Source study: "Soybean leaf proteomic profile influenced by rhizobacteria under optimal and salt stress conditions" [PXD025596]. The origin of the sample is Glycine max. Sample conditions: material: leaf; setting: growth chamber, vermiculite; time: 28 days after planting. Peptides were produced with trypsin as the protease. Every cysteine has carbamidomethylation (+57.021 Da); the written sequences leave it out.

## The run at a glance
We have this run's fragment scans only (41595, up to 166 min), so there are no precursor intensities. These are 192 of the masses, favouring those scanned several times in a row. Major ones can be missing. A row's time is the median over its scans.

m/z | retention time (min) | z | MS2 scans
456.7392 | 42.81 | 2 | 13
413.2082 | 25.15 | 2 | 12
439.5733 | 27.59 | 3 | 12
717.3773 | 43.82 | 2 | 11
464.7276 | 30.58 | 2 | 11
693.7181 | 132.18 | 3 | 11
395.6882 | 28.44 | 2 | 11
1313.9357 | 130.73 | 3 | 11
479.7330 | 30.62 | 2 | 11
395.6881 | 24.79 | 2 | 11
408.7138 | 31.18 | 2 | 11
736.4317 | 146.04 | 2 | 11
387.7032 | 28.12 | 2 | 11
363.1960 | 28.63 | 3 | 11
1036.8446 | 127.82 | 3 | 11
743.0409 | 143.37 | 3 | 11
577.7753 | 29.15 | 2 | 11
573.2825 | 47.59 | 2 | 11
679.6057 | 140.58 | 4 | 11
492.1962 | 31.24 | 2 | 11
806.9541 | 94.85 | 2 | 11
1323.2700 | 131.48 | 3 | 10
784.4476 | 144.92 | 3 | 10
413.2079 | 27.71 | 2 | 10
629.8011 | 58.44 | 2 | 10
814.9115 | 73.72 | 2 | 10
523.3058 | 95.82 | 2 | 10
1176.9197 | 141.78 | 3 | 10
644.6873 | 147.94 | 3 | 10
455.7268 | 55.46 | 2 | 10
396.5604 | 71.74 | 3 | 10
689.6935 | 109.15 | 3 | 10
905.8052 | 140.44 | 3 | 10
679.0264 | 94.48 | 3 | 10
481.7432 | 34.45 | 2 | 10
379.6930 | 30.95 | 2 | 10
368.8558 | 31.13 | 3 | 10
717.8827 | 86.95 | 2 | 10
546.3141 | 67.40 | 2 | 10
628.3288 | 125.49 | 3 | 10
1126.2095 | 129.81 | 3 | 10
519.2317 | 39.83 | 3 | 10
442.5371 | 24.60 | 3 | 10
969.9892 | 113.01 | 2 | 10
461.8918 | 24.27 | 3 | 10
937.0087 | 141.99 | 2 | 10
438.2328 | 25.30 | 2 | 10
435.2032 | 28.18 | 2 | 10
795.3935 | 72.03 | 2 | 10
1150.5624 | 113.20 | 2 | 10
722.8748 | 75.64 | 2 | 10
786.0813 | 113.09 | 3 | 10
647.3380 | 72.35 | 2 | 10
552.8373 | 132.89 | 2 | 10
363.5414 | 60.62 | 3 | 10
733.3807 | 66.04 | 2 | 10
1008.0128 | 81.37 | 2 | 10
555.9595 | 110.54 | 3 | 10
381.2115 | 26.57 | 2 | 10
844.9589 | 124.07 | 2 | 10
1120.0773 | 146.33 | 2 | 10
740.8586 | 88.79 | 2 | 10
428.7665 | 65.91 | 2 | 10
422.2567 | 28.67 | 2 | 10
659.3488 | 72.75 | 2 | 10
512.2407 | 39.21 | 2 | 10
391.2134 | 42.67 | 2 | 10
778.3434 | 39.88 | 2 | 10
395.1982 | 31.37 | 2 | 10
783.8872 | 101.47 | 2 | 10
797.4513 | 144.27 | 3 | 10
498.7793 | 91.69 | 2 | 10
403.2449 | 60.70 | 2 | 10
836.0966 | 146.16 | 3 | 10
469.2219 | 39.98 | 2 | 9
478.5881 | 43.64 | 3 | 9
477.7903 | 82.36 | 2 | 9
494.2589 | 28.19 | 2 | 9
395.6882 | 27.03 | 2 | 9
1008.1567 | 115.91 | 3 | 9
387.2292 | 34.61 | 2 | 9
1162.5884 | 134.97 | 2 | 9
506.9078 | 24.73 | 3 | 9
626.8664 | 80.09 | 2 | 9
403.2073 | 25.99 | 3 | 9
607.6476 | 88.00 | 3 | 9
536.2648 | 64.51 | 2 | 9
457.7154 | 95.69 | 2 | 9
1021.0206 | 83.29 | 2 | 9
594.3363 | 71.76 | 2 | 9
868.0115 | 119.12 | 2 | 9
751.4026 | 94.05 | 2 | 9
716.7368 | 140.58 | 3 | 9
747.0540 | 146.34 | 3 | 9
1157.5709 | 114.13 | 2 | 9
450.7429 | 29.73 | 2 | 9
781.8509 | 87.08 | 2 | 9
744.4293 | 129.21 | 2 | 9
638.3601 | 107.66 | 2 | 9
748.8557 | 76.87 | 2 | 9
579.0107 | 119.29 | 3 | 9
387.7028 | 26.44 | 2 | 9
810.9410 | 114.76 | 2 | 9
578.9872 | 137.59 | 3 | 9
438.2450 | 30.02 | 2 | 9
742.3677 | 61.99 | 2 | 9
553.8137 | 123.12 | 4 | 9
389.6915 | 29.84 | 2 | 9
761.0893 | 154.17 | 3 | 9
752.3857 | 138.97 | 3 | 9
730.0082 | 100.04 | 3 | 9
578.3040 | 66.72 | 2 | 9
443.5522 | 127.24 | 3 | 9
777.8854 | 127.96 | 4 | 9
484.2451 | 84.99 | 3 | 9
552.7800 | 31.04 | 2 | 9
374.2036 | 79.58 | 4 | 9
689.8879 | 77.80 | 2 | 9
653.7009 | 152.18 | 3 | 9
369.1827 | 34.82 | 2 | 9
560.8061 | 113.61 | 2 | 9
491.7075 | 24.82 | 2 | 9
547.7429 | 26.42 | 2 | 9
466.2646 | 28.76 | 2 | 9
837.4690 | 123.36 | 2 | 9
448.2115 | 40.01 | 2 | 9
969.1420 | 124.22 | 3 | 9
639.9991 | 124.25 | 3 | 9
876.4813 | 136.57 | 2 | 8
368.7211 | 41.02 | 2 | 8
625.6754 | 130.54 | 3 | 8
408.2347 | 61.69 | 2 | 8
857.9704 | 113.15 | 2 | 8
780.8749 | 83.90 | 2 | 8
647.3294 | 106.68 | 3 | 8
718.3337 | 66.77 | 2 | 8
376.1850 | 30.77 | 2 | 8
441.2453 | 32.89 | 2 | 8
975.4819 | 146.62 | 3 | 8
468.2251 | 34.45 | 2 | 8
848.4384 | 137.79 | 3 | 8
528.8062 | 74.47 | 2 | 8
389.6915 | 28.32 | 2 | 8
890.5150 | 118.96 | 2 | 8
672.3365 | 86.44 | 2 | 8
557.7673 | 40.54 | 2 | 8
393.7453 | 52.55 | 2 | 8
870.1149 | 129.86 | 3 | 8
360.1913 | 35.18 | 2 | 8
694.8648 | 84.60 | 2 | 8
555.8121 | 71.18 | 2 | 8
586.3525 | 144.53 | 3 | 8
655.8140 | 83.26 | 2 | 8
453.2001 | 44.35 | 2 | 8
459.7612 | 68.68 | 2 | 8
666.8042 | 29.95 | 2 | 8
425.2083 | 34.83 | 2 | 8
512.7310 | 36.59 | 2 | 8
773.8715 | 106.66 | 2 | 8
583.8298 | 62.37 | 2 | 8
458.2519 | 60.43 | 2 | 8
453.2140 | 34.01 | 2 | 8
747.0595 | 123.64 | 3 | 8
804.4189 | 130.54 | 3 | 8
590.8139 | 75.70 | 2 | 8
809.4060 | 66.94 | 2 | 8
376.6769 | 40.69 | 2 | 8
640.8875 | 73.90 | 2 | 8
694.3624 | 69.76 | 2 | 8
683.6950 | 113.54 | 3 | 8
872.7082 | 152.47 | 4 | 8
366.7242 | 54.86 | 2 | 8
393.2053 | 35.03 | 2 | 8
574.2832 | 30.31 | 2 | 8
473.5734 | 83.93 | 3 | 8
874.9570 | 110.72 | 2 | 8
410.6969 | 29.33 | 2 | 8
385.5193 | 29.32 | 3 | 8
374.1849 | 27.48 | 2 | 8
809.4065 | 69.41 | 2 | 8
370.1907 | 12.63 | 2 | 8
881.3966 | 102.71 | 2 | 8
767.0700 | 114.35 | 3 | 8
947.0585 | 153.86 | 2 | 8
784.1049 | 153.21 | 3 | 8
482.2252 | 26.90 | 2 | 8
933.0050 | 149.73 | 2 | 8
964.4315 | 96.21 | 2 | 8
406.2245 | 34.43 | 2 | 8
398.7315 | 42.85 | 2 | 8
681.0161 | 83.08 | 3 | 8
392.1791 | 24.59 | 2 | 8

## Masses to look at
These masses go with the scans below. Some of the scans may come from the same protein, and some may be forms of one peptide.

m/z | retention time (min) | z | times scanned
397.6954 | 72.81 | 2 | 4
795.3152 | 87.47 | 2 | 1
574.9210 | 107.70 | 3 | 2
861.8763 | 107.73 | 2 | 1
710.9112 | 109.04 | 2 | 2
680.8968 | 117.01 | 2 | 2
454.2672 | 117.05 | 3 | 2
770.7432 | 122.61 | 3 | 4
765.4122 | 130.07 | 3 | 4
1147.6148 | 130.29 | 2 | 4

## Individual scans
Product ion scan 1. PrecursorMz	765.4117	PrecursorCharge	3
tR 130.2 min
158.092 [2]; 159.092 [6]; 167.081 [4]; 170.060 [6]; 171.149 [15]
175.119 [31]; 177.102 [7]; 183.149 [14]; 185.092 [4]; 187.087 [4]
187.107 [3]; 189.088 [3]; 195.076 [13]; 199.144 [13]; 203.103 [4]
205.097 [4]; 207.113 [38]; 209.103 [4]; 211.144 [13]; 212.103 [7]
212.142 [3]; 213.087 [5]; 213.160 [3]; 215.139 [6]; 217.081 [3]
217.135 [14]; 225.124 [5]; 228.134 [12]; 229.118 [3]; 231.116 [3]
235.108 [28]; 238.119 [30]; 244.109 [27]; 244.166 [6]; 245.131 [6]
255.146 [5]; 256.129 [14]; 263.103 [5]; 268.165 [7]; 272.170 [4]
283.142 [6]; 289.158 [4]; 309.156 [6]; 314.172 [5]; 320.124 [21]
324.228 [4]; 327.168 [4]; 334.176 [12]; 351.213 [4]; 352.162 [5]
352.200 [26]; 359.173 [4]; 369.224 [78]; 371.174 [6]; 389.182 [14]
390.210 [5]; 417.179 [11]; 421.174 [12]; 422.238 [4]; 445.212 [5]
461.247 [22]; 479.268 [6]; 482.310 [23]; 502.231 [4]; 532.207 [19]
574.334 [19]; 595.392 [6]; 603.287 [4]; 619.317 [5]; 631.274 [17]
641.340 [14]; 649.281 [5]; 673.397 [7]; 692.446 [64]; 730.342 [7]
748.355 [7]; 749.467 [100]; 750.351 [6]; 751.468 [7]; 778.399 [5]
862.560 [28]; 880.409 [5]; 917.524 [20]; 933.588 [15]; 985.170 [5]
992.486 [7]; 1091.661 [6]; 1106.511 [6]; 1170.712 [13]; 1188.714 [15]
ID: ETGFDVVMINPGTALGPLLPPR [very strong]
Peak assignments: 175.119 -> y_1, 272.170 -> y_2, 369.224 -> y_3, 482.310 -> y_4, 595.392 -> y_5, 692.446 -> y_6, 749.467 -> y_7, 862.560 -> y_8, 933.588 -> y_9, 1091.661 -> y_11, 1188.714 -> y_12, 649.281 -> b_6, 748.355 -> b_7, 992.486 -> b_9, 1106.511 -> b_10, 158.092 -> y_1-NH3, 255.146 -> y_2-NH3, 351.213 -> y_3-H2O, 352.200 -> y_3-NH3, 1170.712 -> y_12-H2O, 213.087 -> b_2-H2O, 417.179 -> b_4-H2O, 532.207 -> b_5-H2O, 631.274 -> b_6-H2O, 730.342 -> b_7-H2O, 203.103 -> a_2, 171.149 -> internal VV-CO, 177.102 -> internal GF-CO, 183.149 -> internal PL-CO, 199.144 -> internal VV, 205.097 -> internal GF, 211.144 -> internal PL, 212.103 -> internal NP, 228.134 -> internal IN, 231.116 -> internal VM, 235.108 -> internal FD-CO, 238.119 -> internal PGT-H2O, 245.131 -> internal MI, 256.129 -> internal PGT, 263.103 -> internal FD, 268.165 -> internal LGP, 314.172 -> internal DVV, 320.124 -> internal GFD, 324.228 -> internal PLL, 327.168 -> internal PGTA, 359.173 -> internal MIN, 421.174 -> internal TGFD, 445.212 -> internal DVVM

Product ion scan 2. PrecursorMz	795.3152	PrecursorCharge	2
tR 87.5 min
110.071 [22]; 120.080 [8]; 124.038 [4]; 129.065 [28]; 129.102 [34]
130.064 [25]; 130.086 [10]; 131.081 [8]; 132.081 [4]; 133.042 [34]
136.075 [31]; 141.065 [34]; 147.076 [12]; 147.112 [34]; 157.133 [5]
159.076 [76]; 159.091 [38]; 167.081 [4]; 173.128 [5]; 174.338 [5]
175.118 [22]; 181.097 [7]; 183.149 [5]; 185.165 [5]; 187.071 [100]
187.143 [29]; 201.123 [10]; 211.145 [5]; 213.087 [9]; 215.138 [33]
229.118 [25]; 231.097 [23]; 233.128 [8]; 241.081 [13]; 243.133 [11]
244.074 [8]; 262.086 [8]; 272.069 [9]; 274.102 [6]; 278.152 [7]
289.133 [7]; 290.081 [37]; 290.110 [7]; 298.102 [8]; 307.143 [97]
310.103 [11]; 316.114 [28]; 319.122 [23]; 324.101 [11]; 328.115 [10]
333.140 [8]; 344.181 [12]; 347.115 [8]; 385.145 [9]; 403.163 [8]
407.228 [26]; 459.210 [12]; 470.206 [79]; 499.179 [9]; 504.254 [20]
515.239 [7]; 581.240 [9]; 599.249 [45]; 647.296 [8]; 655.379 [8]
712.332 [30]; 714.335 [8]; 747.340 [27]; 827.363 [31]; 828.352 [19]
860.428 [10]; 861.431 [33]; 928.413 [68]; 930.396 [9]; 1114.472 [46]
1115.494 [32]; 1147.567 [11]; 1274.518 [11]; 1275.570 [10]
ID: GEECWTDLEYCK [very strong]
Peak assignments: 147.112 -> y_1, 307.143 -> y_2, 470.206 -> y_3, 599.249 -> y_4, 712.332 -> y_5, 827.363 -> y_6, 928.413 -> y_7, 1274.518 -> y_9, 187.071 -> b_2, 316.114 -> b_3, 129.102 -> y_1-H2O, 130.086 -> y_1-NH3, 289.133 -> y_2-H2O, 581.240 -> y_4-H2O, 298.102 -> b_3-H2O, 159.076 -> a_2, 201.123 -> internal DL-CO, 215.138 -> internal LE-CO, 229.118 -> internal DL, 243.133 -> internal LE, 262.086 -> internal EC-CO, 272.069 -> internal EC-H2O, 290.081 -> internal EC, 319.122 -> internal CW-CO, 324.101 -> internal YC, 347.115 -> internal CW, 403.163 -> internal WTD, 459.210 -> internal TDLE, 133.042 -> imm(C(cam)), 136.075 -> imm(Y), 159.091 -> imm(W)

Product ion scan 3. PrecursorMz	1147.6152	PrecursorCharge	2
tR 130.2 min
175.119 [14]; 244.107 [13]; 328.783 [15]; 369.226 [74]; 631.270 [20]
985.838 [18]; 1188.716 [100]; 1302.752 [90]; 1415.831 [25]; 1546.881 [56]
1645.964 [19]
Same neutral mass as scan 1, at another charge and at about the same time. The peaks in common include scan 1's y_1, y_3 and y_12.
ID: ETGFDVVMINPGTALGPLLPPR [strong]
Peak assignments: 175.119 -> y_1, 369.226 -> y_3, 1188.716 -> y_12, 1302.752 -> y_13, 1415.831 -> y_14, 1546.881 -> y_15, 1645.964 -> y_16, 631.270 -> b_6-H2O

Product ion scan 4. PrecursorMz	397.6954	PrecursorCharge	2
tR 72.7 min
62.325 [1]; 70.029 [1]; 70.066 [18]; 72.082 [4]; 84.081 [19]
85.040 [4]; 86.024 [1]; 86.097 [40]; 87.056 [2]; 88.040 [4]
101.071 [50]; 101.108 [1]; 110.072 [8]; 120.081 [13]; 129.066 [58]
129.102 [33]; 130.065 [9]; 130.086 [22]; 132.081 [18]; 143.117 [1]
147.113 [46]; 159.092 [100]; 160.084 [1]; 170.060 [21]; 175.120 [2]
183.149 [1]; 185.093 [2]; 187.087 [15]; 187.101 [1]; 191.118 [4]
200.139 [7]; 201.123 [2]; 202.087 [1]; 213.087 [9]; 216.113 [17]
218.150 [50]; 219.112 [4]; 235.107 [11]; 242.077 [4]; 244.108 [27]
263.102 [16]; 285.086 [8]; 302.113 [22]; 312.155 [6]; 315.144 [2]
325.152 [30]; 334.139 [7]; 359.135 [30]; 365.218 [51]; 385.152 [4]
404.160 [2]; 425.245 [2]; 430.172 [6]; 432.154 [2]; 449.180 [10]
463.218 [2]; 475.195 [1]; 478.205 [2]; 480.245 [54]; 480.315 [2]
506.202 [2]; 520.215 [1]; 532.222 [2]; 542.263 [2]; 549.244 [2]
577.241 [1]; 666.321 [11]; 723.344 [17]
ID: AGWDFAK [very strong]
Peak assignments: 147.113 -> y_1, 218.150 -> y_2, 365.218 -> y_3, 480.245 -> y_4, 666.321 -> y_5, 723.344 -> y_6, 129.066 -> b_2, 315.144 -> b_3, 430.172 -> b_4, 577.241 -> b_5, 129.102 -> y_1-H2O, 130.086 -> y_1-NH3, 200.139 -> y_2-H2O, 201.123 -> y_2-NH3, 463.218 -> y_4-NH3, 325.152 -> y_5-NH3^2, 101.071 -> a_2, 549.244 -> a_5, 191.118 -> internal FA-CO, 216.113 -> internal GW-CO, 219.112 -> internal FA, 235.107 -> internal DF-CO, 244.108 -> internal GW, 263.102 -> internal DF, 302.113 -> internal WD, 334.139 -> internal DFA, 359.135 -> internal GWD, 449.180 -> internal WDF, 506.202 -> internal GWDF, 520.215 -> internal WDFA, 84.081 -> imm(K-NH3), 88.040 -> imm(D), 101.108 -> imm(K), 120.081 -> imm(F), 159.092 -> imm(W)

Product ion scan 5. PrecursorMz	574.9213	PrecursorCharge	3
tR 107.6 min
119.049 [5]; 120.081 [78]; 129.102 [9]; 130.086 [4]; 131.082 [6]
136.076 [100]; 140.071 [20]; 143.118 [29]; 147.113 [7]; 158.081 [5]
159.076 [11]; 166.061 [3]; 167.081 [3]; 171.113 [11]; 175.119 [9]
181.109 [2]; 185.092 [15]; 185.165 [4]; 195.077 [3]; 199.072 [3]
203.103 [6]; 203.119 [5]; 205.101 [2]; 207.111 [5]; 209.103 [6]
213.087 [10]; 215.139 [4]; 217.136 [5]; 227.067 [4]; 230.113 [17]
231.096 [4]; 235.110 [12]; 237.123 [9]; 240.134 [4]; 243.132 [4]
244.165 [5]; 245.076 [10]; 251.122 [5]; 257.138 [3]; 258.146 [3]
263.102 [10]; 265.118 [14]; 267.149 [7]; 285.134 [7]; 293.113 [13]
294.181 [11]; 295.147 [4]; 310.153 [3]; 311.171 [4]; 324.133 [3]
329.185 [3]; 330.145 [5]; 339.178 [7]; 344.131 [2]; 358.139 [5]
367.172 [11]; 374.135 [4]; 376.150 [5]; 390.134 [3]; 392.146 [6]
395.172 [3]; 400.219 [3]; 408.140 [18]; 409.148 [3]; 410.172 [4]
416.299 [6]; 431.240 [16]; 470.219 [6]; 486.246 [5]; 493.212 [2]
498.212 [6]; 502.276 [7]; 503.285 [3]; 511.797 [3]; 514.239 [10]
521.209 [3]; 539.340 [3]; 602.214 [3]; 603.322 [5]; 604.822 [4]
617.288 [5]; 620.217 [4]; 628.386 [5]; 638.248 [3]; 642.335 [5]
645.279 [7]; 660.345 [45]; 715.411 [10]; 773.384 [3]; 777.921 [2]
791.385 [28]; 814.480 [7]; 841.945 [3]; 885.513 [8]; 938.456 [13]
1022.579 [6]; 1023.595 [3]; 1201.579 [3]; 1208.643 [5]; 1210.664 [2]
ID: ETYEDFFMGTAHFK [very strong]
Peak assignments: 147.113 -> y_1, 294.181 -> y_2, 431.240 -> y_3, 502.276 -> y_4, 603.322 -> y_5, 660.345 -> y_6, 791.385 -> y_7, 938.456 -> y_8, 231.096 -> b_2, 129.102 -> y_1-H2O, 130.086 -> y_1-NH3, 642.335 -> y_6-H2O, 213.087 -> b_2-H2O, 376.150 -> b_3-H2O, 620.217 -> b_5-H2O, 203.103 -> a_2, 131.082 -> internal GT-CO, 159.076 -> internal GT, 181.109 -> internal AH-CO, 209.103 -> internal AH, 227.067 -> internal ED-H2O, 230.113 -> internal GTA, 235.110 -> internal DF-CO, 237.123 -> internal TY-CO, 245.076 -> internal ED, 257.138 -> internal HF-CO, 263.102 -> internal DF, 265.118 -> internal TY, 285.134 -> internal HF, 293.113 -> internal YE, 310.153 -> internal TAH, 367.172 -> internal GTAH, 374.135 -> internal EDF-H2O, 392.146 -> internal EDF, 408.140 -> internal YED, 410.172 -> internal DFF, 120.081 -> imm(F), 136.076 -> imm(Y)

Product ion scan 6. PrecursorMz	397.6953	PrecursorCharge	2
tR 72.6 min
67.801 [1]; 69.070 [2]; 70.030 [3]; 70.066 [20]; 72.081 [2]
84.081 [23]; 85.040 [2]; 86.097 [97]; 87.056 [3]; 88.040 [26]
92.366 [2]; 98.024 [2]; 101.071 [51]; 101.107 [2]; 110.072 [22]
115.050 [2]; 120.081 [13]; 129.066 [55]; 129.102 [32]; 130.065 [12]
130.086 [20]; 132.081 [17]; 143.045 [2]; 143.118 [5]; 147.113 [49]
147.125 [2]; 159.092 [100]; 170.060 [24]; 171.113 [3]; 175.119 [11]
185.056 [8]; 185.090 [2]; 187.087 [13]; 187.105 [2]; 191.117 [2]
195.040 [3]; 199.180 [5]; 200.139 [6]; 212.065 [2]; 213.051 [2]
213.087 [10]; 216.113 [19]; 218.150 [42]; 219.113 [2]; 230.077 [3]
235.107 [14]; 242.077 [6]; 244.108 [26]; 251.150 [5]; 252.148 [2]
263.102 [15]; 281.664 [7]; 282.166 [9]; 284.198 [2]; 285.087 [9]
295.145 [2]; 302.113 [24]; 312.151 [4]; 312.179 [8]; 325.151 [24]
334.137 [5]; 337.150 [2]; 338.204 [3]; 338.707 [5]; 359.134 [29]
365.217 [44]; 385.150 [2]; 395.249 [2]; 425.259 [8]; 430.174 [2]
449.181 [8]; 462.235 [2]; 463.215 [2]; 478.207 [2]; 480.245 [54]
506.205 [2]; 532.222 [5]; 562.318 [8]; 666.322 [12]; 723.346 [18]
The same precursor as scan 4 and at about the same time. The peaks in common include that scan's b_2, b_4, y_1, y_2, y_3, y_4, y_5 and y_6.
ID: AGWDFAK [very strong]
Peak assignments: 147.113 -> y_1, 218.150 -> y_2, 365.217 -> y_3, 480.245 -> y_4, 666.322 -> y_5, 723.346 -> y_6, 129.066 -> b_2, 430.174 -> b_4, 129.102 -> y_1-H2O, 130.086 -> y_1-NH3, 200.139 -> y_2-H2O, 462.235 -> y_4-H2O, 463.215 -> y_4-NH3, 325.151 -> y_5-NH3^2, 101.071 -> a_2, 191.117 -> internal FA-CO, 216.113 -> internal GW-CO, 219.113 -> internal FA, 235.107 -> internal DF-CO, 244.108 -> internal GW, 263.102 -> internal DF, 302.113 -> internal WD, 334.137 -> internal DFA, 359.134 -> internal GWD, 449.181 -> internal WDF, 506.205 -> internal GWDF, 84.081 -> imm(K-NH3), 88.040 -> imm(D), 101.107 -> imm(K), 120.081 -> imm(F), 159.092 -> imm(W)

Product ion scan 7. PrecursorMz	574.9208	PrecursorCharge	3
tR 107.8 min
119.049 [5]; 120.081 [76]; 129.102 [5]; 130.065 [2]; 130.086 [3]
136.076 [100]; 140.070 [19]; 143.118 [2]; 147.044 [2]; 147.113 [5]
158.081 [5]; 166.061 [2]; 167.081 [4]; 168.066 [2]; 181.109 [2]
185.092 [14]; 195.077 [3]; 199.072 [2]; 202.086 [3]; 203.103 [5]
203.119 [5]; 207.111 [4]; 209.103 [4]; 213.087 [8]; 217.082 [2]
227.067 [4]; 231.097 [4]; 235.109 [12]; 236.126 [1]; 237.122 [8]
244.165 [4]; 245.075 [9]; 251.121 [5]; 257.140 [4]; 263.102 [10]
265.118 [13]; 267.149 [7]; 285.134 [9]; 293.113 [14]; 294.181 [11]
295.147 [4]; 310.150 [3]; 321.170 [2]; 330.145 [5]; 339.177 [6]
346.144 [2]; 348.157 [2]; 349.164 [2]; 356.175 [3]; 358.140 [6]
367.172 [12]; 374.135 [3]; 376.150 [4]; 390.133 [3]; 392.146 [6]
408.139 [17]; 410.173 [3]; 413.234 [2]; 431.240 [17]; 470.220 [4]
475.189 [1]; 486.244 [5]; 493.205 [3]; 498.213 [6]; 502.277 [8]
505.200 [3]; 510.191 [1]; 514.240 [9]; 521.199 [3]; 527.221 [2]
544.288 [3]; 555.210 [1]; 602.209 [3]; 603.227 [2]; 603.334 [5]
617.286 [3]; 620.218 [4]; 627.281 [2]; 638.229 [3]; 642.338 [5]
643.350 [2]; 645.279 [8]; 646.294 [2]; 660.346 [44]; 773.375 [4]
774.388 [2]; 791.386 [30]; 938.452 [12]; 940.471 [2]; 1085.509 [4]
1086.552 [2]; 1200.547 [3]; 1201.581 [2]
Same precursor as scan 5 and at about the same time. Shared peaks include that scan's b_2, y_1, y_2, y_3, y_4, y_6, y_7 and y_8.
ID: ETYEDFFMGTAHFK [very strong]
Peak assignments: 147.113 -> y_1, 294.181 -> y_2, 431.240 -> y_3, 502.277 -> y_4, 660.346 -> y_6, 791.386 -> y_7, 938.452 -> y_8, 1200.547 -> y_10, 231.097 -> b_2, 638.229 -> b_5, 129.102 -> y_1-H2O, 130.086 -> y_1-NH3, 642.338 -> y_6-H2O, 773.375 -> y_7-H2O, 213.087 -> b_2-H2O, 376.150 -> b_3-H2O, 620.218 -> b_5-H2O, 203.103 -> a_2, 181.109 -> internal AH-CO, 209.103 -> internal AH, 217.082 -> internal ED-CO, 227.067 -> internal ED-H2O, 235.109 -> internal DF-CO, 237.122 -> internal TY-CO, 245.075 -> internal ED, 257.140 -> internal HF-CO, 263.102 -> internal DF, 265.118 -> internal TY, 285.134 -> internal HF, 293.113 -> internal YE, 310.150 -> internal TAH, 367.172 -> internal GTAH, 374.135 -> internal EDF-H2O, 392.146 -> internal EDF, 408.139 -> internal YED, 410.173 -> internal DFF, 555.210 -> internal YEDF, 120.081 -> imm(F), 136.076 -> imm(Y)

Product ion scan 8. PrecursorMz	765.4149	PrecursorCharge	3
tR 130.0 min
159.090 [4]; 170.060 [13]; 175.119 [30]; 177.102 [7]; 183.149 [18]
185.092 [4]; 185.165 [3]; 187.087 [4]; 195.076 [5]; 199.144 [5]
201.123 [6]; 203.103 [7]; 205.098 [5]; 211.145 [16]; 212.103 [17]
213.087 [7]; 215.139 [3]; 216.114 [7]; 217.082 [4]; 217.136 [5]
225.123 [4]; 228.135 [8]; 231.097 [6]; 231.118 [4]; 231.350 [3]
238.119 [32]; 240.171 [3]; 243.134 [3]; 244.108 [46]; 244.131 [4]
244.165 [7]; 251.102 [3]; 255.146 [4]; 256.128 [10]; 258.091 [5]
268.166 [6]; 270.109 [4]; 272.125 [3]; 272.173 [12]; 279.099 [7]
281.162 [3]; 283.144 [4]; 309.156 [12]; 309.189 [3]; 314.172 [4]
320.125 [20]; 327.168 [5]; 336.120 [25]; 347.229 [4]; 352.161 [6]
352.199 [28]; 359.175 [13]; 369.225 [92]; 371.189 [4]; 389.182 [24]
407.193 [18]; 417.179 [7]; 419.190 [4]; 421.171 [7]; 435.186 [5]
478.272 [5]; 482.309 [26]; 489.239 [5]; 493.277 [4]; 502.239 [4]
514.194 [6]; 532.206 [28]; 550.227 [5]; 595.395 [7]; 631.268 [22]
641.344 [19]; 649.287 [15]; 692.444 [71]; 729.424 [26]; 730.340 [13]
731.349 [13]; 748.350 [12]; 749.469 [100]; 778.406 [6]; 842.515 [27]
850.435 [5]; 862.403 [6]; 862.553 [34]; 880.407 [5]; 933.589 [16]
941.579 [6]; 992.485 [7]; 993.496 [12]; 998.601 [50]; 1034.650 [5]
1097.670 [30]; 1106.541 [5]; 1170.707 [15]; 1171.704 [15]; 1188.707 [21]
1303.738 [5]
The same neutral mass as scan 3, at another charge and at about the same time. Recurring here: scan 3's y_1, y_3 and y_12.
ID: ETGFDVVMINPGTALGPLLPPR [very strong]
Peak assignments: 175.119 -> y_1, 272.173 -> y_2, 369.225 -> y_3, 482.309 -> y_4, 595.395 -> y_5, 692.444 -> y_6, 749.469 -> y_7, 862.553 -> y_8, 933.589 -> y_9, 1034.650 -> y_10, 1188.707 -> y_12, 231.097 -> b_2, 435.186 -> b_4, 649.287 -> b_6, 748.350 -> b_7, 992.485 -> b_9, 255.146 -> y_2-NH3, 352.199 -> y_3-NH3, 1170.707 -> y_12-H2O, 1171.704 -> y_12-NH3, 213.087 -> b_2-H2O, 270.109 -> b_3-H2O, 417.179 -> b_4-H2O, 532.206 -> b_5-H2O, 631.268 -> b_6-H2O, 730.340 -> b_7-H2O, 203.103 -> a_2, 407.193 -> a_4, 177.102 -> internal GF-CO, 183.149 -> internal PL-CO, 199.144 -> internal VV, 205.098 -> internal GF, 211.145 -> internal PL, 212.103 -> internal NP, 228.135 -> internal IN, 231.118 -> internal VM, 238.119 -> internal PGT-H2O, 256.128 -> internal PGT, 268.166 -> internal LGP, 314.172 -> internal DVV, 320.125 -> internal GFD, 327.168 -> internal PGTA, 359.175 -> internal MIN, 421.171 -> internal TGFD

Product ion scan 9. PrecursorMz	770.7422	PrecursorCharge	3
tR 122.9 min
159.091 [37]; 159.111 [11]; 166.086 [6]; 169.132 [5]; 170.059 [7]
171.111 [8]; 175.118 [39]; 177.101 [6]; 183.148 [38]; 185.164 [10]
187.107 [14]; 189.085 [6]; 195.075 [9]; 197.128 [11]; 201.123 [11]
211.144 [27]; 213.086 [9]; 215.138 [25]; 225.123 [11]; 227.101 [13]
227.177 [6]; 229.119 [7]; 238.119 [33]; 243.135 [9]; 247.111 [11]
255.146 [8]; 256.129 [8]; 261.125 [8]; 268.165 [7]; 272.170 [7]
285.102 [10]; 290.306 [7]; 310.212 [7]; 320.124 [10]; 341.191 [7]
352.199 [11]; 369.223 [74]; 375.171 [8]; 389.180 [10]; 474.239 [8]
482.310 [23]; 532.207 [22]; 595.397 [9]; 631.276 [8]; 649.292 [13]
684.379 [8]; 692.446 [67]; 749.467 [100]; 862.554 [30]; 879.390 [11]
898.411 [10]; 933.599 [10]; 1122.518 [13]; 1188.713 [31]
Compared with scan 8, the neutral mass is about 15.98 Da heavier. The peaks in common include scan 8's y_3, y_4, y_5, y_6, y_7, y_8, y_9 and y_12.
ID: ETGFDVVM[+15.9949]INPGTALGPLLPPR [very strong]
Peak assignments: 175.118 -> y_1, 272.170 -> y_2, 369.223 -> y_3, 482.310 -> y_4, 595.397 -> y_5, 692.446 -> y_6, 749.467 -> y_7, 862.554 -> y_8, 933.599 -> y_9, 1188.713 -> y_12, 649.292 -> b_6, 1122.518 -> b_10, 255.146 -> y_2-NH3, 352.199 -> y_3-NH3, 213.086 -> b_2-H2O, 532.207 -> b_5-H2O, 631.276 -> b_6-H2O, 171.111 -> internal LG, 183.148 -> internal PL-CO, 211.144 -> internal PL, 227.177 -> internal LL, 238.119 -> internal PGT-H2O, 247.111 -> internal VM[+15.9949], 256.129 -> internal PGT, 268.165 -> internal LGP, 320.124 -> internal GFD, 375.171 -> internal M[+15.9949]IN, 474.239 -> internal VM[+15.9949]IN

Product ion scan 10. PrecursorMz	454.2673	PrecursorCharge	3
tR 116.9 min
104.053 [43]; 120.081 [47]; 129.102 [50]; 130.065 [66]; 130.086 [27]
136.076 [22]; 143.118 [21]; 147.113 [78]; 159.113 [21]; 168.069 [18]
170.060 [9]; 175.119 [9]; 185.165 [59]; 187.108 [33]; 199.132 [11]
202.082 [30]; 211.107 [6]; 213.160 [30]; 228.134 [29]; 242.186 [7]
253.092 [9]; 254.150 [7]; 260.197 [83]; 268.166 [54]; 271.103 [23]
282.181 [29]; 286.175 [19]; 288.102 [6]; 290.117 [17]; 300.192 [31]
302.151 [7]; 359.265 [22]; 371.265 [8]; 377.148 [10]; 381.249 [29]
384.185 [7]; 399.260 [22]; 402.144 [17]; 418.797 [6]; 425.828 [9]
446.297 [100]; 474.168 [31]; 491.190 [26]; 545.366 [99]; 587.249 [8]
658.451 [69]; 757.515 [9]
ID: INSSMAVLVSVLK [very strong]
Peak assignments: 147.113 -> y_1, 260.197 -> y_2, 359.265 -> y_3, 446.297 -> y_4, 545.366 -> y_5, 658.451 -> y_6, 757.515 -> y_7, 228.134 -> b_2, 129.102 -> y_1-H2O, 130.086 -> y_1-NH3, 242.186 -> y_2-H2O, 211.107 -> b_2-NH3, 384.185 -> b_4-H2O, 587.249 -> b_6-NH3, 159.113 -> internal VS-CO, 185.165 -> internal VL-CO, 187.108 -> internal VS, 202.082 -> internal NS, 213.160 -> internal VL, 268.166 -> internal VSV-H2O, 282.181 -> internal LVS-H2O, 286.175 -> internal VSV, 290.117 -> internal SMA, 300.192 -> internal LVS, 302.151 -> internal MAV, 377.148 -> internal SSMA, 399.260 -> internal VLVS, 104.053 -> imm(M)

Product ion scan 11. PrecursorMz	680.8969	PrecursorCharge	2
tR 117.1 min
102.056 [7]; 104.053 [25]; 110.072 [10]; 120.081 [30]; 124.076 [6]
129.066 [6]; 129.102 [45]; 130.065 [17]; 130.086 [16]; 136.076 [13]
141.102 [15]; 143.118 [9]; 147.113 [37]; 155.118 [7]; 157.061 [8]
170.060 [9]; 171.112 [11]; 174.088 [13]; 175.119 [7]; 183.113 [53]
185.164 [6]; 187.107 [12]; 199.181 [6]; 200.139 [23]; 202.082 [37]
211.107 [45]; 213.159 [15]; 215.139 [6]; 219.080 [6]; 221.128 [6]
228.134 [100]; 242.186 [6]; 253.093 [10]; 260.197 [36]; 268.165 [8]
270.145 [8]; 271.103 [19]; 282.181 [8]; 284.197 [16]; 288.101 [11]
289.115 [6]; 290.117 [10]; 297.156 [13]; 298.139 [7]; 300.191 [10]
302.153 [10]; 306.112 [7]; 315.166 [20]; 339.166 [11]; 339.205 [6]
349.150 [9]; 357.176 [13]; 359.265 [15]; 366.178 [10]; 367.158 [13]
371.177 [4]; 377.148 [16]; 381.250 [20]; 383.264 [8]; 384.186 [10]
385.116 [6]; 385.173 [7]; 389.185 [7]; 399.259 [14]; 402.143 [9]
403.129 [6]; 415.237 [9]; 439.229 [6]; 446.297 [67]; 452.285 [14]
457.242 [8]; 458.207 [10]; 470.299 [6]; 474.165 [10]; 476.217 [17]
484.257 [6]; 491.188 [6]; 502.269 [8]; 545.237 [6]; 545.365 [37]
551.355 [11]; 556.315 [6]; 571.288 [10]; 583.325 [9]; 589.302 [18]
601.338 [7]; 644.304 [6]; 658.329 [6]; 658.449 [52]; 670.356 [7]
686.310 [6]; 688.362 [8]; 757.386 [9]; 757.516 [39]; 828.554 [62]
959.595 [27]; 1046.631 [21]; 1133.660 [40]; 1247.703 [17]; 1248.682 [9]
The same neutral mass as scan 10, in a different charge state and at about the same time. Recurring here: that scan's b_2, y_1, y_2, y_3, y_4, y_5, y_6 and y_7.
ID: INSSMAVLVSVLK [very strong]
Peak assignments: 147.113 -> y_1, 260.197 -> y_2, 359.265 -> y_3, 446.297 -> y_4, 545.365 -> y_5, 658.449 -> y_6, 757.516 -> y_7, 828.554 -> y_8, 959.595 -> y_9, 1046.631 -> y_10, 1133.660 -> y_11, 1247.703 -> y_12, 228.134 -> b_2, 315.166 -> b_3, 129.102 -> y_1-H2O, 130.086 -> y_1-NH3, 242.186 -> y_2-H2O, 211.107 -> b_2-NH3, 297.156 -> b_3-H2O, 298.139 -> b_3-NH3, 384.186 -> b_4-H2O, 385.173 -> b_4-NH3, 686.310 -> b_7-NH3, 200.139 -> a_2, 143.118 -> internal AV-CO, 171.112 -> internal AV, 174.088 -> internal NS-CO, 185.164 -> internal VL-CO, 187.107 -> internal VS, 202.082 -> internal NS, 213.159 -> internal VL, 219.080 -> internal SM, 271.103 -> internal NSS-H2O, 282.181 -> internal LVS-H2O, 284.197 -> internal AVL, 288.101 -> internal SSM-H2O, 289.115 -> internal NSS, 290.117 -> internal SMA, 300.191 -> internal LVS, 302.153 -> internal MAV, 306.112 -> internal SSM, 377.148 -> internal SSMA, 383.264 -> internal AVLV, 389.185 -> internal SMAV, 399.259 -> internal VLVS, 415.237 -> internal MAVL, 104.053 -> imm(M)

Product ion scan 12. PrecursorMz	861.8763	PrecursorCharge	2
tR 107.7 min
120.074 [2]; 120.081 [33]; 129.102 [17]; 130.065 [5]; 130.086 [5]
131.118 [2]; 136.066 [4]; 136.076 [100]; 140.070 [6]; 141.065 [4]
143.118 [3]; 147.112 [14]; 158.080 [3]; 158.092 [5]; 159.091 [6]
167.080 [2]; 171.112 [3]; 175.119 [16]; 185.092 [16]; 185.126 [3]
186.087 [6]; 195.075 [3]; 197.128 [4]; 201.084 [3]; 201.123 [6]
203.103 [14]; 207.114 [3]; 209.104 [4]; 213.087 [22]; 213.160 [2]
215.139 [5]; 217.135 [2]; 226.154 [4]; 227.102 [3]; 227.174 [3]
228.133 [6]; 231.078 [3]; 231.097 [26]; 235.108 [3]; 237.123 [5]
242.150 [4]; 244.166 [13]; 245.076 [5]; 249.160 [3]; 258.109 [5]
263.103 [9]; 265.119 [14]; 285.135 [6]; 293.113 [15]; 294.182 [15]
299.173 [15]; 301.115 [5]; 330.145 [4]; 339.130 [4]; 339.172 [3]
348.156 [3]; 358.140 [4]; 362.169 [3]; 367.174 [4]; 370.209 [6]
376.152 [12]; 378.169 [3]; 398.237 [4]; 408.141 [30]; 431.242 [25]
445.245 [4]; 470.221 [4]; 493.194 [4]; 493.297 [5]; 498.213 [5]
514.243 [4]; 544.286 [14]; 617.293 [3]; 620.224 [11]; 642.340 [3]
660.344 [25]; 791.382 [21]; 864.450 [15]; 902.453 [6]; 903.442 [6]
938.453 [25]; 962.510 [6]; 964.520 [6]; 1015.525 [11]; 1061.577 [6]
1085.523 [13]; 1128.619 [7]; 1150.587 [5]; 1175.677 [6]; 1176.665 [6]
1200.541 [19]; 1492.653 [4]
Same neutral mass as scan 7, in a different charge state and at about the same time. The peaks in common include that scan's b_2, y_1, y_2, y_3, y_6, y_7, y_8 and y_10.
ID: ETYEDFFMGTAHFK [very strong]
Peak assignments: 147.112 -> y_1, 294.182 -> y_2, 431.242 -> y_3, 660.344 -> y_6, 791.382 -> y_7, 938.453 -> y_8, 1085.523 -> y_9, 1200.541 -> y_10, 1492.653 -> y_12, 231.097 -> b_2, 129.102 -> y_1-H2O, 130.086 -> y_1-NH3, 642.340 -> y_6-H2O, 213.087 -> b_2-H2O, 376.152 -> b_3-H2O, 620.224 -> b_5-H2O, 203.103 -> a_2, 209.104 -> internal AH, 235.108 -> internal DF-CO, 237.123 -> internal TY-CO, 245.076 -> internal ED, 263.103 -> internal DF, 265.119 -> internal TY, 285.135 -> internal HF, 293.113 -> internal YE, 367.174 -> internal GTAH, 408.141 -> internal YED, 120.081 -> imm(F), 136.076 -> imm(Y)

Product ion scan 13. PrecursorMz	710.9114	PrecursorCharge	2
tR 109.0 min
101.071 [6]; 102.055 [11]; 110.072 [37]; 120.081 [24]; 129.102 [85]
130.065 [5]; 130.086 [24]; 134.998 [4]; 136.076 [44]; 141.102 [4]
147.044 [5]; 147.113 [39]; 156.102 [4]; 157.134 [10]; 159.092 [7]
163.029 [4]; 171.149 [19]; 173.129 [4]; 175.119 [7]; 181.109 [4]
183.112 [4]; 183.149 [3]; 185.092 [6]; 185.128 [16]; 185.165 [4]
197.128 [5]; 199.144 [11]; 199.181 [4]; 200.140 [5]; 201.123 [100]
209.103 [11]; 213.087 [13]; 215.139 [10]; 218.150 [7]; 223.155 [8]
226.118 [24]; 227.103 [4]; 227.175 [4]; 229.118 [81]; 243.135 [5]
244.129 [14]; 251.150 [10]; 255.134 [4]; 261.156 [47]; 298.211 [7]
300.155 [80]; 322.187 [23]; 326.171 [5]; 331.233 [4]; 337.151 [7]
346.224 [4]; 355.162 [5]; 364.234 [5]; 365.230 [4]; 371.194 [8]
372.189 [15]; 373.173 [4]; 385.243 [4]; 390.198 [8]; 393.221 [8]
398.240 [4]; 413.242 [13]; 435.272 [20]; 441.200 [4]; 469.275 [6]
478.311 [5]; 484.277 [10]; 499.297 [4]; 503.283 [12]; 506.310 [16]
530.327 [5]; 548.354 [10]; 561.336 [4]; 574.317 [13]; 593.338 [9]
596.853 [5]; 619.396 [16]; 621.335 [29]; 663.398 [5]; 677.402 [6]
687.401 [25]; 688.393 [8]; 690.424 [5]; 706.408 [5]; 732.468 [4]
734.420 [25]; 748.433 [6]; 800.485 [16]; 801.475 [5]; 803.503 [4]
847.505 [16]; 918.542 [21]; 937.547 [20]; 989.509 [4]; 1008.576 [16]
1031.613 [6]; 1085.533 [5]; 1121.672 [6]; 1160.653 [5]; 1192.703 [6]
ID: DIALAHILALENK [very strong]
Peak assignments: 147.113 -> y_1, 261.156 -> y_2, 390.198 -> y_3, 503.283 -> y_4, 574.317 -> y_5, 687.401 -> y_6, 800.485 -> y_7, 937.547 -> y_8, 469.275 -> y_8^2, 1008.576 -> y_9, 1121.672 -> y_10, 561.336 -> y_10^2, 1192.703 -> y_11, 596.853 -> y_11^2, 229.118 -> b_2, 300.155 -> b_3, 413.242 -> b_4, 484.277 -> b_5, 621.335 -> b_6, 734.420 -> b_7, 847.505 -> b_8, 918.542 -> b_9, 1031.613 -> b_10, 1160.653 -> b_11, 129.102 -> y_1-H2O, 130.086 -> y_1-NH3, 244.129 -> y_2-NH3, 372.189 -> y_3-H2O, 373.173 -> y_3-NH3, 201.123 -> a_2, 385.243 -> a_4, 593.338 -> a_6, 157.134 -> internal IA-CO, 181.109 -> internal AH-CO, 185.128 -> internal IA, 199.181 -> internal IL-CO, 209.103 -> internal AH, 215.139 -> internal LE-CO, 223.155 -> internal HI-CO, 227.175 -> internal IL, 243.135 -> internal LE, 251.150 -> internal HI, 298.211 -> internal IAL, 322.187 -> internal LAH, 364.234 -> internal HIL, 393.221 -> internal ALAH, 435.272 -> internal LAHI, 102.055 -> imm(E), 110.072 -> imm(H)

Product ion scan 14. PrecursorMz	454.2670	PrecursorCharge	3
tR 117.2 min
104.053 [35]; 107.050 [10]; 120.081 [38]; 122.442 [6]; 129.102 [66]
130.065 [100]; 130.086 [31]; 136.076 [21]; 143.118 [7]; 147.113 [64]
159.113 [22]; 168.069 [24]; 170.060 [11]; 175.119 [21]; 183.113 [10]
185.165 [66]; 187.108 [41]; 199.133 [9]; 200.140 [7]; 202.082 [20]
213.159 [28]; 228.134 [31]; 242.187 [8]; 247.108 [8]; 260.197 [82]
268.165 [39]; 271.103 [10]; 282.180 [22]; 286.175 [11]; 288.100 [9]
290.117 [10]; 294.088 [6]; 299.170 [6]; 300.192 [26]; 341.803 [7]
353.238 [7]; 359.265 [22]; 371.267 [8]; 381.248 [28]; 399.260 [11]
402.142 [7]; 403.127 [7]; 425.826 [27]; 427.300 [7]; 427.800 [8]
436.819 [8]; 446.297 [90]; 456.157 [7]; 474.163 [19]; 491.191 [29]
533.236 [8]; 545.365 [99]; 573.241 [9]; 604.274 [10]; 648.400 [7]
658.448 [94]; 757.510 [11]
Same neutral mass as scan 11, at another charge and at about the same time. Shared peaks include that scan's b_2, y_1, y_2, y_3, y_4, y_5, y_6 and y_7.
ID: INSSMAVLVSVLK [very strong]
Peak assignments: 147.113 -> y_1, 260.197 -> y_2, 359.265 -> y_3, 446.297 -> y_4, 545.365 -> y_5, 658.448 -> y_6, 757.510 -> y_7, 228.134 -> b_2, 533.236 -> b_5, 604.274 -> b_6, 129.102 -> y_1-H2O, 130.086 -> y_1-NH3, 242.187 -> y_2-H2O, 200.140 -> a_2, 159.113 -> internal VS-CO, 185.165 -> internal VL-CO, 187.108 -> internal VS, 202.082 -> internal NS, 213.159 -> internal VL, 268.165 -> internal VSV-H2O, 282.180 -> internal LVS-H2O, 286.175 -> internal VSV, 290.117 -> internal SMA, 300.192 -> internal LVS, 399.260 -> internal VLVS, 104.053 -> imm(M)

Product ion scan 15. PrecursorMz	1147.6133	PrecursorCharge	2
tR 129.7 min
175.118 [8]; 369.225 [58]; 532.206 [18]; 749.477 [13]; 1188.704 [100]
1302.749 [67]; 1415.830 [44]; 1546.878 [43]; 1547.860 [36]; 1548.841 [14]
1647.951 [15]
Same neutral mass as scan 1, in a different charge state and at about the same time. The peaks in common include that scan's y_1, y_3, y_7 and y_12.
ID: ETGFDVVMINPGTALGPLLPPR [strong]
Peak assignments: 175.118 -> y_1, 369.225 -> y_3, 749.477 -> y_7, 1188.704 -> y_12, 1302.749 -> y_13, 1415.830 -> y_14, 1546.878 -> y_15, 532.206 -> b_5-H2O

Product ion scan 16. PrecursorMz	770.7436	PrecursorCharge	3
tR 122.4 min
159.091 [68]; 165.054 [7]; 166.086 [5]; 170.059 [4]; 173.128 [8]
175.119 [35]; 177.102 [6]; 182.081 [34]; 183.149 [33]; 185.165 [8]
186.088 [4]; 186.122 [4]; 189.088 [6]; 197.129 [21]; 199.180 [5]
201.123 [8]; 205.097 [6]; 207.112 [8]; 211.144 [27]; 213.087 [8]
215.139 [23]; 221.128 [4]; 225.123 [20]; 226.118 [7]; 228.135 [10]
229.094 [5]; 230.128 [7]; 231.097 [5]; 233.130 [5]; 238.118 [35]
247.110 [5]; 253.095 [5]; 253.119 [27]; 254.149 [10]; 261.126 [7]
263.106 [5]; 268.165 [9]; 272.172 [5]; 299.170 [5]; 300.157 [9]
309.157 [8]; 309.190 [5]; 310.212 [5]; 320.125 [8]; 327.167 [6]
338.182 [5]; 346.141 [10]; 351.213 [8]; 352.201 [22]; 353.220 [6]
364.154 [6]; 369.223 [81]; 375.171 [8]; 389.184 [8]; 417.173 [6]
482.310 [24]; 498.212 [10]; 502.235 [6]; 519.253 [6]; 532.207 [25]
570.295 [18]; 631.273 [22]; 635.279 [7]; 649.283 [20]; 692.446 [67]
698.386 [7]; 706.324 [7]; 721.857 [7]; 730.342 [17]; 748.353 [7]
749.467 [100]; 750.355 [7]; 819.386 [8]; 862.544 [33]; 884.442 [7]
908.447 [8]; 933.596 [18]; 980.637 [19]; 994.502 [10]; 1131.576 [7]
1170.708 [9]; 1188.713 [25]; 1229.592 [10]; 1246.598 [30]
Same precursor as scan 9. Recurring here: that scan's y_2, y_3, y_4, y_6, y_7, y_8, y_9 and y_12.
ID: ETGFDVVM[+15.9949]INPGTALGPLLPPR [very strong]
Peak assignments: 175.119 -> y_1, 272.172 -> y_2, 369.223 -> y_3, 482.310 -> y_4, 692.446 -> y_6, 749.467 -> y_7, 862.544 -> y_8, 933.596 -> y_9, 1188.713 -> y_12, 231.097 -> b_2, 649.283 -> b_6, 748.353 -> b_7, 351.213 -> y_3-H2O, 352.201 -> y_3-NH3, 1170.708 -> y_12-H2O, 213.087 -> b_2-H2O, 417.173 -> b_4-H2O, 532.207 -> b_5-H2O, 631.273 -> b_6-H2O, 730.342 -> b_7-H2O, 177.102 -> internal GF-CO, 183.149 -> internal PL-CO, 205.097 -> internal GF, 211.144 -> internal PL, 228.135 -> internal IN, 233.130 -> internal M[+15.9949]I-CO, 247.110 -> internal VM[+15.9949], 261.126 -> internal M[+15.9949]I, 268.165 -> internal LGP, 320.125 -> internal GFD, 327.167 -> internal PGTA, 375.171 -> internal M[+15.9949]IN

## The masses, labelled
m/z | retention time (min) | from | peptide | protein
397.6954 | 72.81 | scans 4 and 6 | AGWDFAK | NAD-dependent epimerase/dehydratase domain-containing protein (A0A0R4J4L1)
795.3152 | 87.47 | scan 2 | GEECWTDLEYCK | NAD-dependent epimerase/dehydratase domain-containing protein (A0A0R4J4L1)
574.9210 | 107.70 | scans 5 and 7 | ETYEDFFMGTAHFK | NAD-dependent epimerase/dehydratase domain-containing protein (A0A0R4J4L1)
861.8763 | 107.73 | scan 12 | ETYEDFFMGTAHFK | NAD-dependent epimerase/dehydratase domain-containing protein (A0A0R4J4L1)
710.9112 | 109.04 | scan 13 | DIALAHILALENK | NAD-dependent epimerase/dehydratase domain-containing protein (A0A0R4J4L1)
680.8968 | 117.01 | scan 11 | INSSMAVLVSVLK | NAD-dependent epimerase/dehydratase domain-containing protein (A0A0R4J4L1)
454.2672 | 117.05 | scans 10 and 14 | INSSMAVLVSVLK | NAD-dependent epimerase/dehydratase domain-containing protein (A0A0R4J4L1)
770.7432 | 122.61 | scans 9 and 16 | ETGFDVVM[+15.9949]INPGTALGPLLPPR | NAD-dependent epimerase/dehydratase domain-containing protein (A0A0R4J4L1)
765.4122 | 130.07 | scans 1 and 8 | ETGFDVVMINPGTALGPLLPPR | NAD-dependent epimerase/dehydratase domain-containing protein (A0A0R4J4L1)
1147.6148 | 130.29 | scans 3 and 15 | ETGFDVVMINPGTALGPLLPPR | NAD-dependent epimerase/dehydratase domain-containing protein (A0A0R4J4L1)

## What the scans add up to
- Scans 1, 2, 3, 4, 5, 6, 7, 8, 9, 10, 11, 12, 13, 14, 15 and 16: 6 peptides of NAD-dependent epimerase/dehydratase domain-containing protein (LOC100806281, A0A0R4J4L1). These scans cover residues 142-153, 169-210 and 214-240 of its 321 residues.